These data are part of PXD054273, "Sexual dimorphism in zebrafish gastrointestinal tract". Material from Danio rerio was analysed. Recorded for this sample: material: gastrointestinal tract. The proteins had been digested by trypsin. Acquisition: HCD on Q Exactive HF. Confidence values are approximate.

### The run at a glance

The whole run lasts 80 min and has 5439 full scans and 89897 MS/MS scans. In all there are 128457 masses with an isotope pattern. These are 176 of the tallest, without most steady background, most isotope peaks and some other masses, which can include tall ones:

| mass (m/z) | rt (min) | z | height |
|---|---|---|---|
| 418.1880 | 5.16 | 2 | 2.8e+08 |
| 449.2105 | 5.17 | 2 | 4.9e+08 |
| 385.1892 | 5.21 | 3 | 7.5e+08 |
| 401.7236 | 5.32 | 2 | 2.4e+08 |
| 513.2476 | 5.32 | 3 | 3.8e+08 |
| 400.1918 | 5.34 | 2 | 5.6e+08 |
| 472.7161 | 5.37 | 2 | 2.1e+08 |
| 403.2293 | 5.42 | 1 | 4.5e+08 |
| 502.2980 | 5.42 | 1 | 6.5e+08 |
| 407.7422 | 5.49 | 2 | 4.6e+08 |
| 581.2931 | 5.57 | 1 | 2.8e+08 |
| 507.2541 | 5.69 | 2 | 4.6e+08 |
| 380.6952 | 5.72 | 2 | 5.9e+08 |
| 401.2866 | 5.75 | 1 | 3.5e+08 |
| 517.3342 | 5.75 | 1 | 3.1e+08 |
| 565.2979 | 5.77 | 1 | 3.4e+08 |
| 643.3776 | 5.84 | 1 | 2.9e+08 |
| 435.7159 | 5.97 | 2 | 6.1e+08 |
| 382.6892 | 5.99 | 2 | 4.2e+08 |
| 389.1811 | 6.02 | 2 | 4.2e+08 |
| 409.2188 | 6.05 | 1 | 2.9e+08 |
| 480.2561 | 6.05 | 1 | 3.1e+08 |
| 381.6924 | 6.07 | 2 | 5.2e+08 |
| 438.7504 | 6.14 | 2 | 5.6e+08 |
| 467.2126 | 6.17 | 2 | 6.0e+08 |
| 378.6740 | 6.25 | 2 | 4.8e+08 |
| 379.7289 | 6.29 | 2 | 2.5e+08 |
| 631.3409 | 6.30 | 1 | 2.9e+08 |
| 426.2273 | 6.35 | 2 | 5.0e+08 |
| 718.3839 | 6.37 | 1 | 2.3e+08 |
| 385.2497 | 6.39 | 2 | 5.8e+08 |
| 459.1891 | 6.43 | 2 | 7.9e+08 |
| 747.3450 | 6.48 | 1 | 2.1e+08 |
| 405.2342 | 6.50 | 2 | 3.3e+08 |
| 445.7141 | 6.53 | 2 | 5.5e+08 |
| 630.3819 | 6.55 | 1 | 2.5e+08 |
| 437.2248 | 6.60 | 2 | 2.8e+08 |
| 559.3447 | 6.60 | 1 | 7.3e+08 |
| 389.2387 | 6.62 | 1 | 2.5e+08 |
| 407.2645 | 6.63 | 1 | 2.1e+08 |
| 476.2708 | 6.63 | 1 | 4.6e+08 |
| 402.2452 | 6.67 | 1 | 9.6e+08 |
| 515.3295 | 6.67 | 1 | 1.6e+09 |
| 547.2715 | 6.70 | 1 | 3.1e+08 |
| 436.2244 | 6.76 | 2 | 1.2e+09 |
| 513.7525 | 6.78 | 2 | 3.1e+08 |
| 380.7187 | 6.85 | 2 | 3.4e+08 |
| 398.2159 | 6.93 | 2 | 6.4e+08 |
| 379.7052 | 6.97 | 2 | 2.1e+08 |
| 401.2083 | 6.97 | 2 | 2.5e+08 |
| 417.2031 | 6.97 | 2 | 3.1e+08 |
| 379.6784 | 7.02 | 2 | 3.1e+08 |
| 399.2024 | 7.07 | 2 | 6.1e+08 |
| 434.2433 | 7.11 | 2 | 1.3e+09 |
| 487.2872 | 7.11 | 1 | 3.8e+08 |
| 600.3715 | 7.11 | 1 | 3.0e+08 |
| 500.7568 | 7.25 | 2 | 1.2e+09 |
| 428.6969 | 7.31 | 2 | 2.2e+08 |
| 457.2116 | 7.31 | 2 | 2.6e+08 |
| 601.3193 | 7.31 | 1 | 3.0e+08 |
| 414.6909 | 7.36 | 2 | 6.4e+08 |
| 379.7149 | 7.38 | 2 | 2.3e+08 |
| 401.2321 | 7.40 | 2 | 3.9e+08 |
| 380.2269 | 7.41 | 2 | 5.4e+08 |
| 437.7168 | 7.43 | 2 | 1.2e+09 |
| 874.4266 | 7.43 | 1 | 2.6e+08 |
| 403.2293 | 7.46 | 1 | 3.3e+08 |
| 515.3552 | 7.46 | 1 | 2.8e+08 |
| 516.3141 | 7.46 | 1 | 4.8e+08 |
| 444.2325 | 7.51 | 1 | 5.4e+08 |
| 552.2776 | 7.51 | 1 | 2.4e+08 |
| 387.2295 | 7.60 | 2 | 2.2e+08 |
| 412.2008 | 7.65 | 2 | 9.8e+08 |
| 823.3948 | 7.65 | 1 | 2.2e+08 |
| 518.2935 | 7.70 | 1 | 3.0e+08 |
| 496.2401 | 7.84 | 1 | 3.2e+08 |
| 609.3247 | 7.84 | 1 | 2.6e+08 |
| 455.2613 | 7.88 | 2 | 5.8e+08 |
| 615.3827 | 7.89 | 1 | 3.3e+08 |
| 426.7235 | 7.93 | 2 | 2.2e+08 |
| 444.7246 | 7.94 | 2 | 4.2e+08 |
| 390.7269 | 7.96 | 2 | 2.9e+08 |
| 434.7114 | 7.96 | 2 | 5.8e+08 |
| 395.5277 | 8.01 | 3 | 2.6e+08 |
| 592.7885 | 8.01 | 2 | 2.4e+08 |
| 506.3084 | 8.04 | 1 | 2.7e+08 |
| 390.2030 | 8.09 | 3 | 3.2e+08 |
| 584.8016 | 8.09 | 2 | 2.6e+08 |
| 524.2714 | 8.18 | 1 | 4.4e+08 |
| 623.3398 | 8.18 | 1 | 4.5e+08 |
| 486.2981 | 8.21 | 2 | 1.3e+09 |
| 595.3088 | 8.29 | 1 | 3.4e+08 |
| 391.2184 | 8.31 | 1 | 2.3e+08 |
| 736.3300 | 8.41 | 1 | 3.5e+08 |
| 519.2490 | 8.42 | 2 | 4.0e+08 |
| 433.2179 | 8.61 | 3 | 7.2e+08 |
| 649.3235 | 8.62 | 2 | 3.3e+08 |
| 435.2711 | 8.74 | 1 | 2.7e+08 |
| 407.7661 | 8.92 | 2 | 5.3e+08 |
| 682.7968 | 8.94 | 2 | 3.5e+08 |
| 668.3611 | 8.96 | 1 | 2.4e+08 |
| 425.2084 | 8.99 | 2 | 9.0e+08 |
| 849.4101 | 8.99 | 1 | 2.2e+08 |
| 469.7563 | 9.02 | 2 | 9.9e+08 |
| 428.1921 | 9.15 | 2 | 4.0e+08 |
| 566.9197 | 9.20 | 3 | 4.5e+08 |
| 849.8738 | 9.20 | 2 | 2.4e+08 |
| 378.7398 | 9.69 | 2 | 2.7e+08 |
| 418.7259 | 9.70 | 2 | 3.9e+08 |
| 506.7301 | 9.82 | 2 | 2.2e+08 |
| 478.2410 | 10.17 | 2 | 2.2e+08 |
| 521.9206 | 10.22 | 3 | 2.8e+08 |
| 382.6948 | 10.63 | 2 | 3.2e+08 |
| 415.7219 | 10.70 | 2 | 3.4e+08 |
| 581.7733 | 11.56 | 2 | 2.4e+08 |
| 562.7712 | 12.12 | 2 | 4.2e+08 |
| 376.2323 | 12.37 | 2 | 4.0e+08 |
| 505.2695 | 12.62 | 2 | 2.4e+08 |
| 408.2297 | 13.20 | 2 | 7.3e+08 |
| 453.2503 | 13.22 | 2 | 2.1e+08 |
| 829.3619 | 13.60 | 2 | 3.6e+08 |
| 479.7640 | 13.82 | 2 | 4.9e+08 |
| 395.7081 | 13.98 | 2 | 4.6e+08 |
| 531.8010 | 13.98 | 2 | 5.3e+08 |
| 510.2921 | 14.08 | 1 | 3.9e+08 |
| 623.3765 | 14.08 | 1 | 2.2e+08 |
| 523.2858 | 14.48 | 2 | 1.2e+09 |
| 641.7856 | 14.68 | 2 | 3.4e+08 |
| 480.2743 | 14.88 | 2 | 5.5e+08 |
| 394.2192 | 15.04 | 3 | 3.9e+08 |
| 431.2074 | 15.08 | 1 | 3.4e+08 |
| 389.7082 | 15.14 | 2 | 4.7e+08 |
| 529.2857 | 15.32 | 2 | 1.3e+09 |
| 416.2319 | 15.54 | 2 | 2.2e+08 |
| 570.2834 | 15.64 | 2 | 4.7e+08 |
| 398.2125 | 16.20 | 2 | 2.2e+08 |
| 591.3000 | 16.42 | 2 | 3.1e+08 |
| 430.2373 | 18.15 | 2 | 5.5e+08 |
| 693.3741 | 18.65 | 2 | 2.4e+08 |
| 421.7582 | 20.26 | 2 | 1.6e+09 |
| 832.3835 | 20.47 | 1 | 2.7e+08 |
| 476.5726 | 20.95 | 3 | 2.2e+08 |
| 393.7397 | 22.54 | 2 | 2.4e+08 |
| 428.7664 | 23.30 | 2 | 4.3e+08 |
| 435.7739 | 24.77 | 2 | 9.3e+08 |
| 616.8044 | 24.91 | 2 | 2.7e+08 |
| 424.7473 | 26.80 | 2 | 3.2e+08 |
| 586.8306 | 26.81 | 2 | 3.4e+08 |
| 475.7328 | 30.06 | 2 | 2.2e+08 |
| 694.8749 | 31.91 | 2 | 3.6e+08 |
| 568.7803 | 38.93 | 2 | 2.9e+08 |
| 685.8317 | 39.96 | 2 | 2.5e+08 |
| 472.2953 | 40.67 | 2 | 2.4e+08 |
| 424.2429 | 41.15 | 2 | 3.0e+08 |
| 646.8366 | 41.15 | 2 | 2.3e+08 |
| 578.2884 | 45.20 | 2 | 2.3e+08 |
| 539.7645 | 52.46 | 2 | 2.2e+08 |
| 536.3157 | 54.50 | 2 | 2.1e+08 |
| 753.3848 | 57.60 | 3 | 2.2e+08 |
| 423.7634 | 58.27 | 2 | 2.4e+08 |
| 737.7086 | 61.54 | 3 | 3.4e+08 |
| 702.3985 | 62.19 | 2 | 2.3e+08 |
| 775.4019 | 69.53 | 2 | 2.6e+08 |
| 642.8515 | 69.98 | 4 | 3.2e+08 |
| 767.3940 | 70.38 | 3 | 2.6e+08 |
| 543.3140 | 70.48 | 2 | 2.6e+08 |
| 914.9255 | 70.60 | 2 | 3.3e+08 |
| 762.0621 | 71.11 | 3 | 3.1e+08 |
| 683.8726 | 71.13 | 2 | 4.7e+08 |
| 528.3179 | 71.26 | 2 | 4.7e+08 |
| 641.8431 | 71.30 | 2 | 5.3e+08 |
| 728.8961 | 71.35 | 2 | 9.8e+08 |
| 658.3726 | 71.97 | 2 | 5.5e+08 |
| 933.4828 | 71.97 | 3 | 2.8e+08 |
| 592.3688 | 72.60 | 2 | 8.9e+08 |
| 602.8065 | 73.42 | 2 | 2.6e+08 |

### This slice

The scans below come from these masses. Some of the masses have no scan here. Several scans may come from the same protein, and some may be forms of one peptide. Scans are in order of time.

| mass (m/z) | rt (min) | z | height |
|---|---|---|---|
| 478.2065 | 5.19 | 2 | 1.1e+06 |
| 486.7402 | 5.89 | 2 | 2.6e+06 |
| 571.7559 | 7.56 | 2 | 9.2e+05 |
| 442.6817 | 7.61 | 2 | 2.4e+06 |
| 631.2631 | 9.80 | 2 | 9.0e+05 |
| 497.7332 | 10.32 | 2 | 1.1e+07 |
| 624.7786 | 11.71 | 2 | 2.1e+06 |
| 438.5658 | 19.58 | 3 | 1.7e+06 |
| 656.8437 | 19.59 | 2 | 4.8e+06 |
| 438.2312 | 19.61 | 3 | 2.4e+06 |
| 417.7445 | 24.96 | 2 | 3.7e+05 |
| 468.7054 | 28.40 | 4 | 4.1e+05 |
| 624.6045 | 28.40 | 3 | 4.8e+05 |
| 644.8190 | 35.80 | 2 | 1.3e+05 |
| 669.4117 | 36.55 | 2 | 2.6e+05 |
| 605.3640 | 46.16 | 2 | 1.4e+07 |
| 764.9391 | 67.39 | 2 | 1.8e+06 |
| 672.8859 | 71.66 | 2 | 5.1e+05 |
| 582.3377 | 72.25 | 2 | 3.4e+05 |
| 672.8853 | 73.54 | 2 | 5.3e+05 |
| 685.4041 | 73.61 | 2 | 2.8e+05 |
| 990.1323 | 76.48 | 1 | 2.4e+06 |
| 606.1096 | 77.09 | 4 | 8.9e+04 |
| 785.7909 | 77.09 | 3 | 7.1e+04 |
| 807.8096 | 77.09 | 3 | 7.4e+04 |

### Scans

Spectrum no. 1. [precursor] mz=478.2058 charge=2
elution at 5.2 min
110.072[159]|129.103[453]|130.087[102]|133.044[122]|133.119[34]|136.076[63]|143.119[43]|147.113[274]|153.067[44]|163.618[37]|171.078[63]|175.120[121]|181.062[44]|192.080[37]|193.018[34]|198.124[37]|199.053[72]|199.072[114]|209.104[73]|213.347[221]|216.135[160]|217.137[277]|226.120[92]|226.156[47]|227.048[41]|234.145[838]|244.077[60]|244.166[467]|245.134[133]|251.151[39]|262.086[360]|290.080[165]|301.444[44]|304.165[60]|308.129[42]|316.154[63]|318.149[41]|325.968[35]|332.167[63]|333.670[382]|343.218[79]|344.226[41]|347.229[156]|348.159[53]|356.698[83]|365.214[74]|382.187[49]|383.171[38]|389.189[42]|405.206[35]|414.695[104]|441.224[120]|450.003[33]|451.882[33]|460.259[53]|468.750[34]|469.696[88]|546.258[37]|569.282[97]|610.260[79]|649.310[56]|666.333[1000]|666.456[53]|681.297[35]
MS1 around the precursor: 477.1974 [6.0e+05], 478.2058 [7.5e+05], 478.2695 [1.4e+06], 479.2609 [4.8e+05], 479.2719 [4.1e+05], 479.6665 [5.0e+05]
Peak assignments:
- y(1), 175.120
- y(2), 304.165
- y(3), 441.224
- y(4), 569.282
- y(5), 666.333
- y(5)++, 333.670
- b(2), 290.080
- y(5)-NH3, 649.310
- y(6)-H2O++, 389.189
- a(1), 133.044
- a(2), 262.086
- parent-NH3++, 469.696
- imm. H, 110.072
Best candidate: C(+57.02)EPQHER
Confidence in the match: 85%
Other contenders: anything else, 15%
Source protein: Putative ferric-chelate reductase 1 (frrs1, A4QP81)

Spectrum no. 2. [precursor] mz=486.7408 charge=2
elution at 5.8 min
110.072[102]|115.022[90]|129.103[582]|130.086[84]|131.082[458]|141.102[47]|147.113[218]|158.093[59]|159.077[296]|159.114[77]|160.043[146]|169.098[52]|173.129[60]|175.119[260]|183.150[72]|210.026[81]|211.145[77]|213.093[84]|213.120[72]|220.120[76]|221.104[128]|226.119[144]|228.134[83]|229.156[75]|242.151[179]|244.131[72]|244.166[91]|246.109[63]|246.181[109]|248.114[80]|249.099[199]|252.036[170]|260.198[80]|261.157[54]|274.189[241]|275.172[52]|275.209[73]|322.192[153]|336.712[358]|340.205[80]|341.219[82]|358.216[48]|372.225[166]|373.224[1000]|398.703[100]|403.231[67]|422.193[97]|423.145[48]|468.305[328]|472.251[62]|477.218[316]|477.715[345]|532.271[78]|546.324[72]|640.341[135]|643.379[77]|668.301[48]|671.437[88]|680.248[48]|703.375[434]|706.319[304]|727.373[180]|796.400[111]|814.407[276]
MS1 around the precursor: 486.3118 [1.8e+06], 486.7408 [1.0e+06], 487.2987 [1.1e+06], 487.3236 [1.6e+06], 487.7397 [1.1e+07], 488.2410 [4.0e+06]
Peak assignments:
- y(1), 147.113
- y(2), 260.198
- y(6), 640.341
- y(7), 727.373
- y(8), 814.407
- b(2), 159.077
- b(3), 246.109
- y(1)-H2O, 129.103
- y(1)-NH3, 130.086
- y(8)-H2O, 796.400
- y(8)-H2O++, 398.703
- a(2), 131.082
- imm. H, 110.072
Best candidate: SASSGDAHLK
Confidence in the match: 99%
Source protein: Protein disulfide-isomerase A5 (pdia5, A8WG75)

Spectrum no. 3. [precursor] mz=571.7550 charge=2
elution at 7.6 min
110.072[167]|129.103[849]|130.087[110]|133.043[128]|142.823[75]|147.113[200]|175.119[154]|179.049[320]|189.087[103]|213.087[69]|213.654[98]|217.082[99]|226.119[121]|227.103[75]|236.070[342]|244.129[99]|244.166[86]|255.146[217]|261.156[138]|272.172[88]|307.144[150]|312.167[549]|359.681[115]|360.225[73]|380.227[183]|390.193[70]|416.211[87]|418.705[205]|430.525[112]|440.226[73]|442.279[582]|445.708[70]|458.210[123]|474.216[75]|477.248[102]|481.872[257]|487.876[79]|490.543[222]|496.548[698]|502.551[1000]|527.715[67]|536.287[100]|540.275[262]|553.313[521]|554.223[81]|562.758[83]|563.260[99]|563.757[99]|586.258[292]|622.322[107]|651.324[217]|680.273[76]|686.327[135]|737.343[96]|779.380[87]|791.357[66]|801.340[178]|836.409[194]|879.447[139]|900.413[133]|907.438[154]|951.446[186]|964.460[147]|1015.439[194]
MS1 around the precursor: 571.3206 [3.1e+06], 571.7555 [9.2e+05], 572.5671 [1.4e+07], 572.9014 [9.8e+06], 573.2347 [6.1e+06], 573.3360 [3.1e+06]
Peak assignments:
- y(1), 179.049
- y(2), 236.070
- b(5), 651.324
- b(6), 779.380
- b(6)++, 390.193
- b(7), 836.409
- b(7)++, 418.705
- b(8), 907.438
- b(9), 964.460
- b(8)-NH3++, 445.708
- b(9)-NH3++, 474.216
- a(8), 879.447
- imm. H, 110.072
- imm. C(cam), 133.043
Best candidate: HRELDQGAGC(+57.02)
Confidence in the match: 99%
Source protein: Nucleolar protein 6 (nol6, F1Q4S6)

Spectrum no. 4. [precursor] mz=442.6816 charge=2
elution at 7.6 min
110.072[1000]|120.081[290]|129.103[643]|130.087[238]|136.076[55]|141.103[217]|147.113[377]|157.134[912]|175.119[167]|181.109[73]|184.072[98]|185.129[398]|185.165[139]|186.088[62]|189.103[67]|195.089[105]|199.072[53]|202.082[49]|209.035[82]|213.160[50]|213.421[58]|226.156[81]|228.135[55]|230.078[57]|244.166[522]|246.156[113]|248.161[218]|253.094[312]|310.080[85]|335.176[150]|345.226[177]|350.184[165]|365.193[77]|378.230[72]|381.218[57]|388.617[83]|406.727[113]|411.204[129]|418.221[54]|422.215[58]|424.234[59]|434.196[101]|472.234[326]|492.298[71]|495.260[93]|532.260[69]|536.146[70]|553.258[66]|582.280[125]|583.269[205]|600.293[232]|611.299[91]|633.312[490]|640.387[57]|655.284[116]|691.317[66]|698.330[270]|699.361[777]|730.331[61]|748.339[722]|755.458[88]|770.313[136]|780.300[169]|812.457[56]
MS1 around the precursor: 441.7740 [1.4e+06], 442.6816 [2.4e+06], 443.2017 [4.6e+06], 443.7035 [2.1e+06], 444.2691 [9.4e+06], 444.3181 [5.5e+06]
Peak assignments:
- y(1), 147.113
- y(3), 381.218
- y(4), 495.260
- y(5), 655.284
- y(6), 770.313
- b(2), 230.078
- y(1)-H2O, 129.103
- y(1)-NH3, 130.087
- a(2), 202.082
- imm. F, 120.081
Best candidate: NDC(+57.02)NSFK
Confidence in the match: 90%
Source protein: trypsin (LOC137489056, A0AB32TCW8)

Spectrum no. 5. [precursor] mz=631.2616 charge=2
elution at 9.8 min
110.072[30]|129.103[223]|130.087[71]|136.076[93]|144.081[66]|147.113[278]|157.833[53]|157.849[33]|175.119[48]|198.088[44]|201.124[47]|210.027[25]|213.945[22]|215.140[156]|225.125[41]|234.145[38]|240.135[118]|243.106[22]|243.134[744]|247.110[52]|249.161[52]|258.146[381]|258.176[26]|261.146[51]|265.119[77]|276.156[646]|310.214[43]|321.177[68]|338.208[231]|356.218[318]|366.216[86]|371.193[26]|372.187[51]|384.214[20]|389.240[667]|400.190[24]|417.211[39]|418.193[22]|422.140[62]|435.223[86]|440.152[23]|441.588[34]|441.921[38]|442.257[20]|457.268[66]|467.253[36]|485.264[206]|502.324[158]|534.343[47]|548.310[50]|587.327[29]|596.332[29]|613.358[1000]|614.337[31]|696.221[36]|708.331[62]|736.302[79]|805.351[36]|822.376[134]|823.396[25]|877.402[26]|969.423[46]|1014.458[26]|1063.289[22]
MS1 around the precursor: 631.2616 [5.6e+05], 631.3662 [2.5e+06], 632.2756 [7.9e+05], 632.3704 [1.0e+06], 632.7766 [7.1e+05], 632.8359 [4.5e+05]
Peak assignments:
- y(1), 147.113
- y(2), 234.145
- y(3), 321.177
- y(4), 435.223
- y(5), 548.310
- y(6), 708.331
- y(7), 822.376
- y(8), 969.423
- b(3), 440.152
- y(1)-H2O, 129.103
- y(1)-NH3, 130.087
- y(4)-H2O, 417.211
- y(4)-NH3, 418.193
- y(7)-NH3, 805.351
- b(3)-H2O, 422.140
- b(5)-H2O, 696.221
- a(2), 265.119
- imm. Y, 136.076
Best candidate: EYM(+15.99)NC(+57.02)INSSK
Confidence in the match: 99%
Source protein: Coiled-coil-helix-coiled-coil-helix domain containing 6b isoform X1 (chchd6b, A0A8M2BFY9)

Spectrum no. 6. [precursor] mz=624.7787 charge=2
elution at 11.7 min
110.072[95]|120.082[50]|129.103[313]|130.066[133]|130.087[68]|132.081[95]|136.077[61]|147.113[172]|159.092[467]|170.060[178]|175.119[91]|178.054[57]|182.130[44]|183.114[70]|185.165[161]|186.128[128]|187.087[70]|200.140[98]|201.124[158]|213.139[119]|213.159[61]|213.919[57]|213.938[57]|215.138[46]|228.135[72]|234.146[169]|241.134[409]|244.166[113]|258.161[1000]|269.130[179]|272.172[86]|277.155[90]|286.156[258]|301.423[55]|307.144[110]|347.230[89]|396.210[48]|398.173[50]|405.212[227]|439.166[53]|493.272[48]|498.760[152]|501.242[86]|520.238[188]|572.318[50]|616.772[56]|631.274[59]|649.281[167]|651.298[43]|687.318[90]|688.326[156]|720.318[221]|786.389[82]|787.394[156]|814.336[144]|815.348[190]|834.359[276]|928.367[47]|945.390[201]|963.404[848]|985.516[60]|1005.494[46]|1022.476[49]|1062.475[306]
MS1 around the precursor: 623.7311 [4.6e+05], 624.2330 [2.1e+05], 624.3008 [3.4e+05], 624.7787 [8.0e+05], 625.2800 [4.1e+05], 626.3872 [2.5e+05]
Peak assignments:
- y(1), 147.113
- y(2), 234.146
- y(4), 405.212
- y(5), 520.238
- y(6), 649.281
- y(7), 720.318
- y(8), 834.359
- y(9), 963.404
- y(10), 1062.475
- b(2), 286.156
- y(1)-H2O, 129.103
- y(1)-NH3, 130.087
- y(6)-H2O, 631.274
- y(9)-H2O, 945.390
- a(2), 258.161
- imm. W, 159.092
Best candidate: WVENAEDGNSK
Confidence in the match: 99%
Source protein: Serine incorporator 2 (serinc2, Q1LXL6)

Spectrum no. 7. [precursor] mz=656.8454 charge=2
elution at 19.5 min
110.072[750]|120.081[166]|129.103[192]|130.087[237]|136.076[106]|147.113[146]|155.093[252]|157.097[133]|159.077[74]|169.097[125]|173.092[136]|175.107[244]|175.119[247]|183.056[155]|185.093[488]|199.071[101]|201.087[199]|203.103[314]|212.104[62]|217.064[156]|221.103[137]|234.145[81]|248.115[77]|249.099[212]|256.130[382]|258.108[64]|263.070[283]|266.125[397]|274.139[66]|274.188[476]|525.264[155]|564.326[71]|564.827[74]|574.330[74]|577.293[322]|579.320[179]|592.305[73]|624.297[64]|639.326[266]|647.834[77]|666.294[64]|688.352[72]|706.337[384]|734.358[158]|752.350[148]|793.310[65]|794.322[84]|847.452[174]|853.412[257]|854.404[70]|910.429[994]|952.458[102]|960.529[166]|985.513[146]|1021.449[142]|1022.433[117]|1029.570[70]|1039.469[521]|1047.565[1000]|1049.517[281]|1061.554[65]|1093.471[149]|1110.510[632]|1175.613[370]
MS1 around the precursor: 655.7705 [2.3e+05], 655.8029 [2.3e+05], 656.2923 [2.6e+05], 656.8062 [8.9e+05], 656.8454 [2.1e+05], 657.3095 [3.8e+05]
Peak assignments:
- y(1), 175.119
- y(5), 574.330
- y(6), 734.358
- y(7), 847.452
- y(8), 960.529
- y(9), 1047.565
- y(10), 1175.613
- b(2), 266.125
- b(5), 579.320
- y(9)-H2O, 1029.570
- b(2)-H2O, 248.115
- b(2)-NH3, 249.099
- b(9)-H2O, 1049.517
- b(9)-H2O++, 525.264
- parent-H2O++, 647.834
- imm. H, 110.072
Best candidate: HQSLLC(+57.02)SQIAR
Confidence in the match: 99%
Source protein: Coiled-coil-helix-coiled-coil-helix domain containing 6b isoform X1 (chchd6b, A0A8M2BFY9)

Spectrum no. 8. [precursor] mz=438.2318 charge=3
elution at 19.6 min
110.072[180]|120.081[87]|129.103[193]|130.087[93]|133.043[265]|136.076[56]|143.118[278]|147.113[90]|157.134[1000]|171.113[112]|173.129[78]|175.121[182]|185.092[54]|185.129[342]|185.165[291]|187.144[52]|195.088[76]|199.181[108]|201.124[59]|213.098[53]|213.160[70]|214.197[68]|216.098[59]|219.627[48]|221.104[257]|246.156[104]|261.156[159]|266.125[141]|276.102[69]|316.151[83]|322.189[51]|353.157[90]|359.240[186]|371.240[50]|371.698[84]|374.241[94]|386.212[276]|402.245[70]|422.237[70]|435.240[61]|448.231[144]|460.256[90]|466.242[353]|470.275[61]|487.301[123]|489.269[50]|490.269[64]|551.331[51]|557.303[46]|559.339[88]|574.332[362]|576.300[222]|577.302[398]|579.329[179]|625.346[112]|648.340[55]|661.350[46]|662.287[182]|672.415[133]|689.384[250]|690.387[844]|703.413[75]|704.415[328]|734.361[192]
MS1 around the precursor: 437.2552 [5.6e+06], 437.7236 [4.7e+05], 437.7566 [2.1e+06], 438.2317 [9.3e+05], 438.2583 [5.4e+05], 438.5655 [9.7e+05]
The same neutral mass as scan 7, in a different charge state and at about the same time. The peaks in common include scan 7's b(2), b(5), y(1), y(5) and y(6).
Peak assignments:
- y(1), 175.121
- y(2), 246.156
- y(3), 359.240
- y(4), 487.301
- y(5), 574.332
- y(6), 734.361
- b(2), 266.125
- b(3), 353.157
- b(4), 466.242
- b(5), 579.329
- y(4)-NH3, 470.275
- y(5)-NH3, 557.303
- b(4)-H2O, 448.231
- a(5), 551.331
- imm. H, 110.072
- imm. C(cam), 133.043
Best candidate: HQSLLC(+57.02)SQIAR
Confidence in the match: 99%
Source protein: Coiled-coil-helix-coiled-coil-helix domain containing 6b isoform X1 (chchd6b, A0A8M2BFY9)

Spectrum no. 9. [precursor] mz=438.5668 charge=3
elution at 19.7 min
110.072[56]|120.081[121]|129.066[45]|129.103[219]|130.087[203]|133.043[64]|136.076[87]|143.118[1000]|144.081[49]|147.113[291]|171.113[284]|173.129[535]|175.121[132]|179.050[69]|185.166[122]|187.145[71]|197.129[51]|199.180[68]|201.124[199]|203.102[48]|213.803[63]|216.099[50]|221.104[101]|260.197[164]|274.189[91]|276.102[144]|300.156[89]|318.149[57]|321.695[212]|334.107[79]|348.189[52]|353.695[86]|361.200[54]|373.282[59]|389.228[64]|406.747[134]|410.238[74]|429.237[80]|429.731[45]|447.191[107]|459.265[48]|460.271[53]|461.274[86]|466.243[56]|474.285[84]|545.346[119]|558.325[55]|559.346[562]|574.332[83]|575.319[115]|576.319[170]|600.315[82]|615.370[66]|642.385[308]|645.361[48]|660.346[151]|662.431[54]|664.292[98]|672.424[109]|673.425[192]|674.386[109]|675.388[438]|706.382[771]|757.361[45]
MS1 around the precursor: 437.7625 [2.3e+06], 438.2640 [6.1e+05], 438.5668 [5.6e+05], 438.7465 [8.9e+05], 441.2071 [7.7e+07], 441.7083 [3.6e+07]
Peak assignments: no ion series assigned
Best candidate: no peptide assigned

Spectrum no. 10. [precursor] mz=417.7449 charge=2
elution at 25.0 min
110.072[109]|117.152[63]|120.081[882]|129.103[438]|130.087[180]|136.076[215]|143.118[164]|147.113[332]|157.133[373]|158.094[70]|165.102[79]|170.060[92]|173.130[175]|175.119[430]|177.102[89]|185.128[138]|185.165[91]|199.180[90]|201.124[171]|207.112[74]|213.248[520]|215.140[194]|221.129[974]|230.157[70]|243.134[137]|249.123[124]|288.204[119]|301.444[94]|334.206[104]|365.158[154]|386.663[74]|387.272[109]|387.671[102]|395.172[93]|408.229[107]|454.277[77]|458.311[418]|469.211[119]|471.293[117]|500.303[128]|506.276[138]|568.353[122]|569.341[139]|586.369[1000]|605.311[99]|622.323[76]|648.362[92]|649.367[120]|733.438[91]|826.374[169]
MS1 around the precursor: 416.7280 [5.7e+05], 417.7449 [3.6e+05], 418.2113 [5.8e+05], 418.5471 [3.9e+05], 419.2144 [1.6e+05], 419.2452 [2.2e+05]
Peak assignments:
- y(1), 175.119
- y(2), 288.204
- y(3), 387.272
- y(4), 458.311
- y(5), 586.369
- y(6), 733.438
- b(2), 249.123
- y(1)-NH3, 158.094
- y(5)-NH3, 569.341
- a(2), 221.129
- imm. F, 120.081
Best candidate: TFQAVLR
Confidence in the match: 99%
Source protein: Integrator complex assembly factor BRAT1 (brat1, Q1RLU1)

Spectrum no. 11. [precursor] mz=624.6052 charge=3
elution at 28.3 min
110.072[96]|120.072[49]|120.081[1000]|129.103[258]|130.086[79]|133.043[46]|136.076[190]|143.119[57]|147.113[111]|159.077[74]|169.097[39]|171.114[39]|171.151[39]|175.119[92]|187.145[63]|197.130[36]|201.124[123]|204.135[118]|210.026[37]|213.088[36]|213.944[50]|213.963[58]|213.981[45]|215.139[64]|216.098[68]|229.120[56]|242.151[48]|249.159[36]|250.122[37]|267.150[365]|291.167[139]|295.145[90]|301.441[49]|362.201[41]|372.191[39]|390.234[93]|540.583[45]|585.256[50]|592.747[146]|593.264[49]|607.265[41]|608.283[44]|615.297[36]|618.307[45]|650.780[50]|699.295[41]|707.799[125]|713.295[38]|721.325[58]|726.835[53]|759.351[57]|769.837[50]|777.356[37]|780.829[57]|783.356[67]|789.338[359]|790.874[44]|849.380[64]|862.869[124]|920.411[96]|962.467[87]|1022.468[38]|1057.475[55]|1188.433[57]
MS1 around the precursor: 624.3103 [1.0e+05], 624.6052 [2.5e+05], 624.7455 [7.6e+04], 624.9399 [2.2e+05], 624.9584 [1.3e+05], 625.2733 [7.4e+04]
Peak assignments:
- y(1), 147.113
- y(2), 204.135
- y(3), 291.167
- y(4), 390.234
- y(7), 783.356
- y(8), 920.411
- y(9), 1057.475
- y(10)++, 593.264
- y(11)++, 650.780
- y(12)++, 707.799
- y(13)++, 789.338
- y(14)++, 862.869
- b(2), 295.145
- y(1)-H2O, 129.103
- y(1)-NH3, 130.086
- y(12)-NH3++, 699.295
- y(13)-NH3++, 780.829
- a(2), 267.150
- imm. H, 110.072
- imm. F, 120.081
- imm. Y, 136.076
Best candidate: FFYNDQHHYDDVSGK
Confidence in the match: 99%
Source protein: Adiponectin, C1Q and collagen domain containing, b precursor (adipoqb, Q0P415)

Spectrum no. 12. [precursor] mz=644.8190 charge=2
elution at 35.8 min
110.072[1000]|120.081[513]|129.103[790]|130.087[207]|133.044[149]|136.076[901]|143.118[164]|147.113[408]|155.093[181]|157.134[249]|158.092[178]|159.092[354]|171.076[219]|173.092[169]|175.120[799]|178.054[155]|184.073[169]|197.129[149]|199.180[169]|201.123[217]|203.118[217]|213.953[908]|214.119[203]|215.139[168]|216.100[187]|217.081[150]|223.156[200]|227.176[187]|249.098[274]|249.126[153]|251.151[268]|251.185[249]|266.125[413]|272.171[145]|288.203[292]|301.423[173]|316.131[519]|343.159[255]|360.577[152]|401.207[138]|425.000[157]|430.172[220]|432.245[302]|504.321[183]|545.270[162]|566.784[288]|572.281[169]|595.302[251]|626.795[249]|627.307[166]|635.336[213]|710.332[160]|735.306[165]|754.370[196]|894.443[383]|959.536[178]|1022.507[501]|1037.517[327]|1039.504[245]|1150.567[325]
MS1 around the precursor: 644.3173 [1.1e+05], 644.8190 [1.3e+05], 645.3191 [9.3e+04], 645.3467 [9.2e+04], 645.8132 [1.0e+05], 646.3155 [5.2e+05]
Peak assignments:
- y(1), 175.120
- y(4), 595.302
- y(5), 710.332
- y(7), 894.443
- y(8), 1022.507
- y(9), 1150.567
- b(2), 266.125
- y(1)-NH3, 158.092
- y(9)-H2O++, 566.784
- b(2)-NH3, 249.098
- imm. H, 110.072
- imm. F, 120.081
- imm. C(cam), 133.044
Best candidate: HQQALDFIC(+57.02)R as its M+1 isotope
Confidence in the match: 99%
Source protein: Integrator complex assembly factor BRAT1 (brat1, Q1RLU1)

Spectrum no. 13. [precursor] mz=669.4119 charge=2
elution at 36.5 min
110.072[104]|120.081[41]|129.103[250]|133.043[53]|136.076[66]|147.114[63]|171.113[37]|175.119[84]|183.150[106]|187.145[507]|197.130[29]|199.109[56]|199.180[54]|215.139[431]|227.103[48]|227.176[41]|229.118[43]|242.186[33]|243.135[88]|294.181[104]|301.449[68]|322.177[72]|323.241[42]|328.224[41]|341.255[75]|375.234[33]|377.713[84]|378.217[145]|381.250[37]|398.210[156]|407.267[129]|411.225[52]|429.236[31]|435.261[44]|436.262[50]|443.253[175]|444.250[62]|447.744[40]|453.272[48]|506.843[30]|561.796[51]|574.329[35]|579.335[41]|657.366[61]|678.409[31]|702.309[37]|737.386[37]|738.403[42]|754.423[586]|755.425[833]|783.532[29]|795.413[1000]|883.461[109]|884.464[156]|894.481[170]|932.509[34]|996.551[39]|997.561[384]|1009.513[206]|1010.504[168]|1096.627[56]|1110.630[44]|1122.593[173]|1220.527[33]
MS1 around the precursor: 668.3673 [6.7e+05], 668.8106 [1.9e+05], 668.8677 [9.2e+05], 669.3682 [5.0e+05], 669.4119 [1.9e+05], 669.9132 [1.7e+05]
Peak assignments: no ion series assigned
Best candidate: unassigned

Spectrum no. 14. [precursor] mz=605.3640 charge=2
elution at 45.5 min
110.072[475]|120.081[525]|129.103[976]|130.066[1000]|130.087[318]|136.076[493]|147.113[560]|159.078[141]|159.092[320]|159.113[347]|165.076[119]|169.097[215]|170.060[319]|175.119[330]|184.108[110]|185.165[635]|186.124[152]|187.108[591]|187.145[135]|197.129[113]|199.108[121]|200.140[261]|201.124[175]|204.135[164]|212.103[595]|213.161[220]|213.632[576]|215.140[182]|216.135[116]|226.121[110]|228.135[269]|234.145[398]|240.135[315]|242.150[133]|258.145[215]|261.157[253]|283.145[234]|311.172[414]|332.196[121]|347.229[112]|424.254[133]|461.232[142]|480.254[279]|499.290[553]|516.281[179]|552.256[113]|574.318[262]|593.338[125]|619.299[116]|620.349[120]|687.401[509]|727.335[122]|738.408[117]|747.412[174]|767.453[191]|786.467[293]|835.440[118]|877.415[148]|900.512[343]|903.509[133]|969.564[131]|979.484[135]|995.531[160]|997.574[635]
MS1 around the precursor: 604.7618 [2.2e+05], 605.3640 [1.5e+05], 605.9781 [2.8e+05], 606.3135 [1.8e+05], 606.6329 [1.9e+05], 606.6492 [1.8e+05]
Peak assignments:
- y(1), 147.113
- y(2), 204.135
- y(3), 332.196
- y(4), 461.232
- y(5), 574.318
- y(6), 687.401
- y(7), 786.467
- y(8), 900.512
- y(9), 997.574
- y(9)++, 499.290
- b(2), 213.161
- b(4), 424.254
- y(1)-H2O, 129.103
- y(1)-NH3, 130.087
- y(2)-H2O, 186.124
- y(2)-NH3, 187.108
- a(2), 185.165
- internal-VPN, 311.172
Best candidate: IVPNVLLEQGK
Confidence in the match: 99%
Source protein: Citrate synthase, mitochondrial (cs, Q7ZVY5)

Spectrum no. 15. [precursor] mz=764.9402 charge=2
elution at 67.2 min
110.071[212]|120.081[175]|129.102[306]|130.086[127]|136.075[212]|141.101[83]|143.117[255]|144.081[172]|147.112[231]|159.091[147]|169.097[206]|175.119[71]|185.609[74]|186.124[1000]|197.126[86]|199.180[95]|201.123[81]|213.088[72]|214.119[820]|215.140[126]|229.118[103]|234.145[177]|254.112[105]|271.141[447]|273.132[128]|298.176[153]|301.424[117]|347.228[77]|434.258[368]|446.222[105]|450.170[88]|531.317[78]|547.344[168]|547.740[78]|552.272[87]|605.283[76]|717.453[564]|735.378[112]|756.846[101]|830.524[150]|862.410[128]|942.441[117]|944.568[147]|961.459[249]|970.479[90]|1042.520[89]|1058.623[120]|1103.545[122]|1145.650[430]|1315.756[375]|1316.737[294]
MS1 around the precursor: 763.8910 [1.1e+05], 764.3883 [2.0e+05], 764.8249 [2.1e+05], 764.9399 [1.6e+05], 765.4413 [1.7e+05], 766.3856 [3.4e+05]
Peak assignments:
- y(1), 147.112
- y(2), 234.145
- y(3), 347.228
- y(4), 434.258
- y(5), 547.344
- y(7), 717.453
- y(8), 830.524
- y(9), 944.568
- y(10), 1058.623
- y(11), 1145.650
- y(13), 1315.756
- b(2), 214.119
- b(3), 271.141
- y(1)-H2O, 129.102
- y(1)-NH3, 130.086
- b(3)-NH3, 254.112
- a(2), 186.124
- internal-LS, 201.123
Best candidate: NVGLSNNIGLISLSK
Confidence in the match: 99%
Source protein: trypsin (LOC137489056, A0AB32TCW8)

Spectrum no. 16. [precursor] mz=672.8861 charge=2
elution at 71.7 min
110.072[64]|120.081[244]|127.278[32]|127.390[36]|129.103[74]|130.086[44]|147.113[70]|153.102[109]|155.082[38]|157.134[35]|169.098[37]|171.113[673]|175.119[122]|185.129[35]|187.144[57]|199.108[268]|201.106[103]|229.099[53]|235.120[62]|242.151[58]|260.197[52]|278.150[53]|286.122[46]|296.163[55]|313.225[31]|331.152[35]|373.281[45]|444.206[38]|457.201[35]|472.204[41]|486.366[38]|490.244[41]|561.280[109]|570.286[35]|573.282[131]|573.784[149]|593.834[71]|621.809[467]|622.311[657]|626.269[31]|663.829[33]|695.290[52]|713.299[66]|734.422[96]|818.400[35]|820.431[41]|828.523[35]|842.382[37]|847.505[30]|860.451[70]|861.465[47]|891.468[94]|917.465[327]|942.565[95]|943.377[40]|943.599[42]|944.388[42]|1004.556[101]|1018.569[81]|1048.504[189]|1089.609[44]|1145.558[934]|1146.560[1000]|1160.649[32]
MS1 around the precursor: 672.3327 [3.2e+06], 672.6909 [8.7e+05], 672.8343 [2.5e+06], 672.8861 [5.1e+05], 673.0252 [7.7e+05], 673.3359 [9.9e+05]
Peak assignments:
- y(1), 175.119
- y(6), 820.431
- y(7), 891.468
- y(8), 1004.556
- y(10), 1160.649
- b(2), 185.129
- b(3), 242.151
- y(4)-H2O, 561.280
- a(2), 157.134
Best candidate: ALGVLAQLVW(+31.99)SR
Confidence in the match: 35%
Other contenders: anything else, 65%
Source protein: Citrate synthase, mitochondrial (cs, Q7ZVY5), if the peptide is right

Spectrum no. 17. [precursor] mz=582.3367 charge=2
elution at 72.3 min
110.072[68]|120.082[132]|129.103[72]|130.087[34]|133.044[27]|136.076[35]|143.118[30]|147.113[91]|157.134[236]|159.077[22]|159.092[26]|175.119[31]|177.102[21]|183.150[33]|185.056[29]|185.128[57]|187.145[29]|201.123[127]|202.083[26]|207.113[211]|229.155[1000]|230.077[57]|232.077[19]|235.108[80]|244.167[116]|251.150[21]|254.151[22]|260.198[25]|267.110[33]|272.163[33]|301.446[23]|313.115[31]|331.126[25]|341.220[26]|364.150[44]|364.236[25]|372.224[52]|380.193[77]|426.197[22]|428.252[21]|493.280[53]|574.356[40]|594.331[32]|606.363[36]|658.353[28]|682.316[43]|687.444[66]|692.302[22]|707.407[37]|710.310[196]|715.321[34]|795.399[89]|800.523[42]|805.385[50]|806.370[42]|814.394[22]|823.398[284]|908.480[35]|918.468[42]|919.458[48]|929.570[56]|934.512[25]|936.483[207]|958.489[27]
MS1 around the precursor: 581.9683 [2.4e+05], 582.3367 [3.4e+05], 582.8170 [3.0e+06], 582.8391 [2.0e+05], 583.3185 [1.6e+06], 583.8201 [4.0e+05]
Peak assignments:
- y(1), 147.113
- y(2), 260.198
- y(5), 574.356
- y(6), 687.444
- y(7), 800.523
- y(8), 929.570
- b(2), 235.108
- b(3), 364.150
- y(1)-H2O, 129.103
- y(1)-NH3, 130.087
- a(2), 207.113
- imm. F, 120.082
Best candidate: SFEILSNLIK
Confidence in the match: 99%
Source protein: Ataxin-10 (atxn10, B3DJT3)

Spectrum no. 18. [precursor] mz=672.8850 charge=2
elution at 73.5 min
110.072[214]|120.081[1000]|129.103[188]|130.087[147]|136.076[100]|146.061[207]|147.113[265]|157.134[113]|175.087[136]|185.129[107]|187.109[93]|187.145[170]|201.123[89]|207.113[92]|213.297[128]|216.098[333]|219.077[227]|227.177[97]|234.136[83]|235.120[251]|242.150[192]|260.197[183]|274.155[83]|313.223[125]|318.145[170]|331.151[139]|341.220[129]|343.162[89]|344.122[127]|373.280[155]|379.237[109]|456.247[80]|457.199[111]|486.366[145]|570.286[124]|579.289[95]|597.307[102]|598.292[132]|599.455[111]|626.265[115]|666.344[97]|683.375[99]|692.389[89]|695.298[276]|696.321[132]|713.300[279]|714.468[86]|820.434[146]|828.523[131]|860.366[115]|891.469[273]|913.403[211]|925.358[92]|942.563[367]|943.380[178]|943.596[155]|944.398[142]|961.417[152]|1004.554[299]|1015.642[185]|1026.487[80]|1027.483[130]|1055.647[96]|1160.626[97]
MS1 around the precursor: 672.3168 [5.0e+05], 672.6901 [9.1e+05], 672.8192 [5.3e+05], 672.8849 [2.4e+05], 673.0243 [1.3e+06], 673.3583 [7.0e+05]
Peak assignments:
- y(4), 579.289
- y(6), 820.434
- y(7), 891.469
- y(8), 1004.554
- b(2), 185.129
- b(3), 242.150
- b(4), 341.220
- a(2), 157.134
- a(4), 313.223
Best candidate: ALGVLAQLVW(+31.99)SR
Confidence in the match: 35%
Other contenders: anything else, 65%
Source protein: Citrate synthase, mitochondrial (cs, Q7ZVY5), if the peptide is right

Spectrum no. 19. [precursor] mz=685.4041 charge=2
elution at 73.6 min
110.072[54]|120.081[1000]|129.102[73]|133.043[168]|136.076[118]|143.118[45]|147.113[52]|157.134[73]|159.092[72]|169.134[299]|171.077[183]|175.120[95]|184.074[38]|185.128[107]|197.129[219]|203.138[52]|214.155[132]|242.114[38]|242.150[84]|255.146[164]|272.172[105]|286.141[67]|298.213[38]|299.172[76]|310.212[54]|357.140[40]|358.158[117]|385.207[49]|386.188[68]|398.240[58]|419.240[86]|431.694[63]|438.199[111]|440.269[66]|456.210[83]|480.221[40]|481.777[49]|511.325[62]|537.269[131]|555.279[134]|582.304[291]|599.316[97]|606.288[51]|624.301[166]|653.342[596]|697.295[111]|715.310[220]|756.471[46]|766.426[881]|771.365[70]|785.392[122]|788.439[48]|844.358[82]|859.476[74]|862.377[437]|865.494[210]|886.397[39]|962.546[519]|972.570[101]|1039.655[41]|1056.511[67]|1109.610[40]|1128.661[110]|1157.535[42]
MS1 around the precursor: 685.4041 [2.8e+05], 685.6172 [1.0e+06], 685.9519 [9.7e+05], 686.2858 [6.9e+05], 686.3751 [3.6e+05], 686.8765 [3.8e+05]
Peak assignments:
- y(1), 175.120
- y(6), 788.439
- y(7), 859.476
- y(8), 972.570
- y(10), 1128.661
- b(2), 242.150
- b(3), 299.172
- b(4), 398.240
- b(5), 511.325
- a(2), 214.155
- imm. W, 159.092
Best candidate: (+57.02)-ALGVLAQLVWSR
Confidence in the match: 35%
Other contenders: anything else, 65%
Source protein: Citrate synthase, mitochondrial (cs, Q7ZVY5), if the peptide is right

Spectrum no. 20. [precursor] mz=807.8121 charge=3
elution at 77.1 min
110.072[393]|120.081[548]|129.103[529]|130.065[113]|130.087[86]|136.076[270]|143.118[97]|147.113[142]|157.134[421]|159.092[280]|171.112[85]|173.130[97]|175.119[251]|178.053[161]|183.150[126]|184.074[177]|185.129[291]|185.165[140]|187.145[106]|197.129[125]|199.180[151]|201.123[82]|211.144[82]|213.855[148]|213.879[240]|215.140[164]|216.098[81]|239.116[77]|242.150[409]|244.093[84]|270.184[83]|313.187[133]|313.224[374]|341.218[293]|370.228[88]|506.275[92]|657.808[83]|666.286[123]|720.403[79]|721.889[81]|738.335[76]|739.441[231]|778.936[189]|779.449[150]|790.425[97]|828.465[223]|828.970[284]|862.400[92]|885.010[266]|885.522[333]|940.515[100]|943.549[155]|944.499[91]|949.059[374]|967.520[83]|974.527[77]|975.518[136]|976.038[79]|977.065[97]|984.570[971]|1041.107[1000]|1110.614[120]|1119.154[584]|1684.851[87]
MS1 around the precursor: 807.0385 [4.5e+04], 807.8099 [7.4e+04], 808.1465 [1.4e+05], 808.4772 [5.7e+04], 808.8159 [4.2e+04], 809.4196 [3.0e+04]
Peak assignments:
- y(1), 147.113
- y(6), 739.441
- y(6)++, 370.228
- y(8), 943.549
- y(13)++, 778.936
- y(14)++, 828.465
- y(15)++, 885.010
- y(16)++, 949.059
- y(17)++, 984.570
- y(18)++, 1041.107
- y(20)++, 1119.154
- b(2), 185.129
- b(3), 242.150
- b(4), 341.218
- y(1)-H2O, 129.103
- y(1)-NH3, 130.087
- y(5)-NH3++, 313.187
- y(10)-NH3, 1110.614
- y(16)-NH3++, 940.515
- y(17)-NH3++, 976.038
- a(2), 157.134
- a(4), 313.224
- internal-LG-CO, 143.118
- internal-LG, 171.112
- internal-PL-CO, 183.150
- internal-PL, 211.144
- internal-LGV, 270.184
- imm. F, 120.081
- imm. W, 159.092
- y(14)++ iso1, 828.970
Best candidate: ALGVLAQLVWSRALGFPLERPK
Confidence in the match: 99%
Source protein: Citrate synthase, mitochondrial (cs, Q7ZVY5)

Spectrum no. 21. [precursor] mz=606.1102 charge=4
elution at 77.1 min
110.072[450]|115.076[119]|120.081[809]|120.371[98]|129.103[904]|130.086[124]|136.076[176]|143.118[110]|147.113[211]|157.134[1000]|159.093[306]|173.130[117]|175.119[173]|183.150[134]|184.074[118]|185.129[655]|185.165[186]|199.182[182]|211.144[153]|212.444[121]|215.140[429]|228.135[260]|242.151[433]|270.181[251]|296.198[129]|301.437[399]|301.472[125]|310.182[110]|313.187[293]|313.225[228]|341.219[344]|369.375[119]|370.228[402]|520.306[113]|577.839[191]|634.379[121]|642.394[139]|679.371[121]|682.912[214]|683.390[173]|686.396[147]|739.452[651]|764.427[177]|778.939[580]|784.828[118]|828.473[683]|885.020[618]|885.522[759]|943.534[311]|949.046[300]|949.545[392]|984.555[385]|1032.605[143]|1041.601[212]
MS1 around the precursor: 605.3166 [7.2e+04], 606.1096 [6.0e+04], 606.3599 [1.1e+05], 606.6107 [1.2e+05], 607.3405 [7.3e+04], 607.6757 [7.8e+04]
Same neutral mass as scan 20, in a different charge state and at about the same time. Shared peaks include that scan's y(6), y(6)++, y(8), y(13)++, y(14)++, y(15)++, y(16)++ and y(17)++.
Peak assignments:
- y(1), 147.113
- y(5), 642.394
- y(6), 739.452
- y(6)++, 370.228
- y(8), 943.534
- y(13)++, 778.939
- y(14)++, 828.473
- y(15)++, 885.020
- y(16)++, 949.046
- y(17)++, 984.555
- b(2), 185.129
- b(3), 242.151
- b(4), 341.219
- y(1)-H2O, 129.103
- y(1)-NH3, 130.086
- y(5)-NH3++, 313.187
- y(9)-NH3++, 520.306
- a(2), 157.134
- a(4), 313.225
- internal-PL-CO, 183.150
- internal-PL, 211.144
- internal-LGV, 270.181
- imm. F, 120.081
- imm. W, 159.093
- y(15)++ iso1, 885.522
- y(16)++ iso1, 949.545
Best candidate: ALGVLAQLVWSRALGFPLERPK
Confidence in the match: 99%
Source protein: Citrate synthase, mitochondrial (cs, Q7ZVY5)

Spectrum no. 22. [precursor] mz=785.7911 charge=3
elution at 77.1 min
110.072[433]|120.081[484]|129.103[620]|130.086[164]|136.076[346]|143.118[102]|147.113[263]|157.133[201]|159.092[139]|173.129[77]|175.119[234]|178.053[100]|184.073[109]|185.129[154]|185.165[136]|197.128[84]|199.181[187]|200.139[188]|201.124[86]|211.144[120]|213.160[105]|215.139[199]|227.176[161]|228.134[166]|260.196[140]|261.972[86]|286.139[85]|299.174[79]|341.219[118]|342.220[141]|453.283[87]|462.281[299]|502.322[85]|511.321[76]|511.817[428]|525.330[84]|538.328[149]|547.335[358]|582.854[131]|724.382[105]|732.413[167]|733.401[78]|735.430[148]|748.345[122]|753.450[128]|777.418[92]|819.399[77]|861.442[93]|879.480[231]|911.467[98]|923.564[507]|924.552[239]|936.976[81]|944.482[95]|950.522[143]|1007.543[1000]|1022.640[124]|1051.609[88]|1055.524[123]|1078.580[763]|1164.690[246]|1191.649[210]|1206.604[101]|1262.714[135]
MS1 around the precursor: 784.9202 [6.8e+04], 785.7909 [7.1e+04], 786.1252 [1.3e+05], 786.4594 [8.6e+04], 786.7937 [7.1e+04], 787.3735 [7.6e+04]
Peak assignments:
- y(1), 147.113
- y(2), 260.196
- y(4), 502.322
- y(6), 732.413
- y(7), 879.480
- y(8), 950.522
- y(9), 1007.543
- y(10), 1078.580
- y(11), 1191.649
- y(12), 1262.714
- b(7), 753.450
- b(9), 923.564
- b(9)++, 462.281
- b(10)++, 511.817
- b(11)++, 547.335
- b(12), 1164.690
- b(12)++, 582.854
- y(1)-H2O, 129.103
- y(1)-NH3, 130.086
- b(9)-H2O++, 453.283
- b(11)-H2O++, 538.328
- a(2), 215.139
- internal-AI-CO, 157.133
- internal-AI, 185.129
- internal-II-CO, 199.181
- internal-II, 227.176
- internal-GVA, 228.134
- internal-GVAA, 299.174
- internal-IGVA, 341.219
- imm. F, 120.081
Best candidate: ELKPTAIIGVAAIAGAFTEEIIK
Confidence in the match: 99%
Source protein: Malic enzyme (me1, A7MC82)

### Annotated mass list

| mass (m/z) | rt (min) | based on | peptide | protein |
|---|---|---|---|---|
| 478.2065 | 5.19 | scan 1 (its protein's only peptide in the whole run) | C(+57.02)EPQHER | frrs1 (rests on one peptide) |
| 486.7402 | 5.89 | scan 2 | SASSGDAHLK | pdia5 |
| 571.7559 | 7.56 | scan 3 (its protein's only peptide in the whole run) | HRELDQGAGC(+57.02) | nol6 (rests on one peptide) |
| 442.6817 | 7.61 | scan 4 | NDC(+57.02)NSFK | trypsin (A0AB32TCW8) |
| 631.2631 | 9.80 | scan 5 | EYM(+15.99)NC(+57.02)INSSK | chchd6b |
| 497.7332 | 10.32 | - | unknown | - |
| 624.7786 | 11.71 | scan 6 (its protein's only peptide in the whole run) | WVENAEDGNSK | serinc2 (rests on one peptide) |
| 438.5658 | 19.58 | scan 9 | unknown | - |
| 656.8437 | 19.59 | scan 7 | HQSLLC(+57.02)SQIAR | chchd6b |
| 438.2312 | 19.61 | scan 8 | HQSLLC(+57.02)SQIAR | chchd6b |
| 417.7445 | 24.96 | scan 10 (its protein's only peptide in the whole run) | TFQAVLR | brat1 (rests on one peptide) |
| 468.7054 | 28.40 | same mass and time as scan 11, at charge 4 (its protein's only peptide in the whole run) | FFYNDQHHYDDVSGK | adipoqb (rests on one peptide) |
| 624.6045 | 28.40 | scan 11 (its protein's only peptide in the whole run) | FFYNDQHHYDDVSGK | adipoqb (rests on one peptide) |
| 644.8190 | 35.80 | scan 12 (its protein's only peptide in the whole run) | HQQALDFIC(+57.02)R as its M+1 isotope | brat1 (rests on one peptide) |
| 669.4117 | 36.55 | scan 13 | unknown | - |
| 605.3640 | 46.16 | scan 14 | IVPNVLLEQGK | cs |
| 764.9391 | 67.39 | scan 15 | NVGLSNNIGLISLSK | trypsin (A0AB32TCW8) |
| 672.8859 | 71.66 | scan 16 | ALGVLAQLVW(+31.99)SR (only a guess) | cs, if the peptide is right |
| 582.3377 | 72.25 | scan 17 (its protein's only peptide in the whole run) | SFEILSNLIK | atxn10 (rests on one peptide) |
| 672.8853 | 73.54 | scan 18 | ALGVLAQLVW(+31.99)SR (only a guess) | cs, if the peptide is right |
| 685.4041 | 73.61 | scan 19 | (+57.02)-ALGVLAQLVWSR (only a guess) | cs, if the peptide is right |
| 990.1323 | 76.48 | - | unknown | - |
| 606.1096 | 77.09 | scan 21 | ALGVLAQLVWSRALGFPLERPK | cs |
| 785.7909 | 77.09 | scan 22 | ELKPTAIIGVAAIAGAFTEEIIK | me1 |
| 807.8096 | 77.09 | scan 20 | ALGVLAQLVWSRALGFPLERPK | cs |

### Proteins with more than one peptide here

- Scans 4 and 15: 2 peptides of trypsin (LOC137489056, A0AB32TCW8). These scans cover residues 87-93 and 120-134 of its 251 residues.
- Scans 5, 7 and 8: 2 peptides of Coiled-coil-helix-coiled-coil-helix domain containing 6b isoform X1 (chchd6b, A0A8M2BFY9). These scans cover residues 205-225 of its 233 residues.
- Scans 10 and 12: 2 peptides of Integrator complex assembly factor BRAT1 (brat1, Q1RLU1). These scans cover residues 133-142 and 465-471 of its 822 residues.
- Scans 14, 20 and 21: 2 peptides of Citrate synthase, mitochondrial (cs, Q7ZVY5). These scans cover residues 385-395 and 431-452 of its 468 residues. Scans 16, 18 and 19 may belong here too.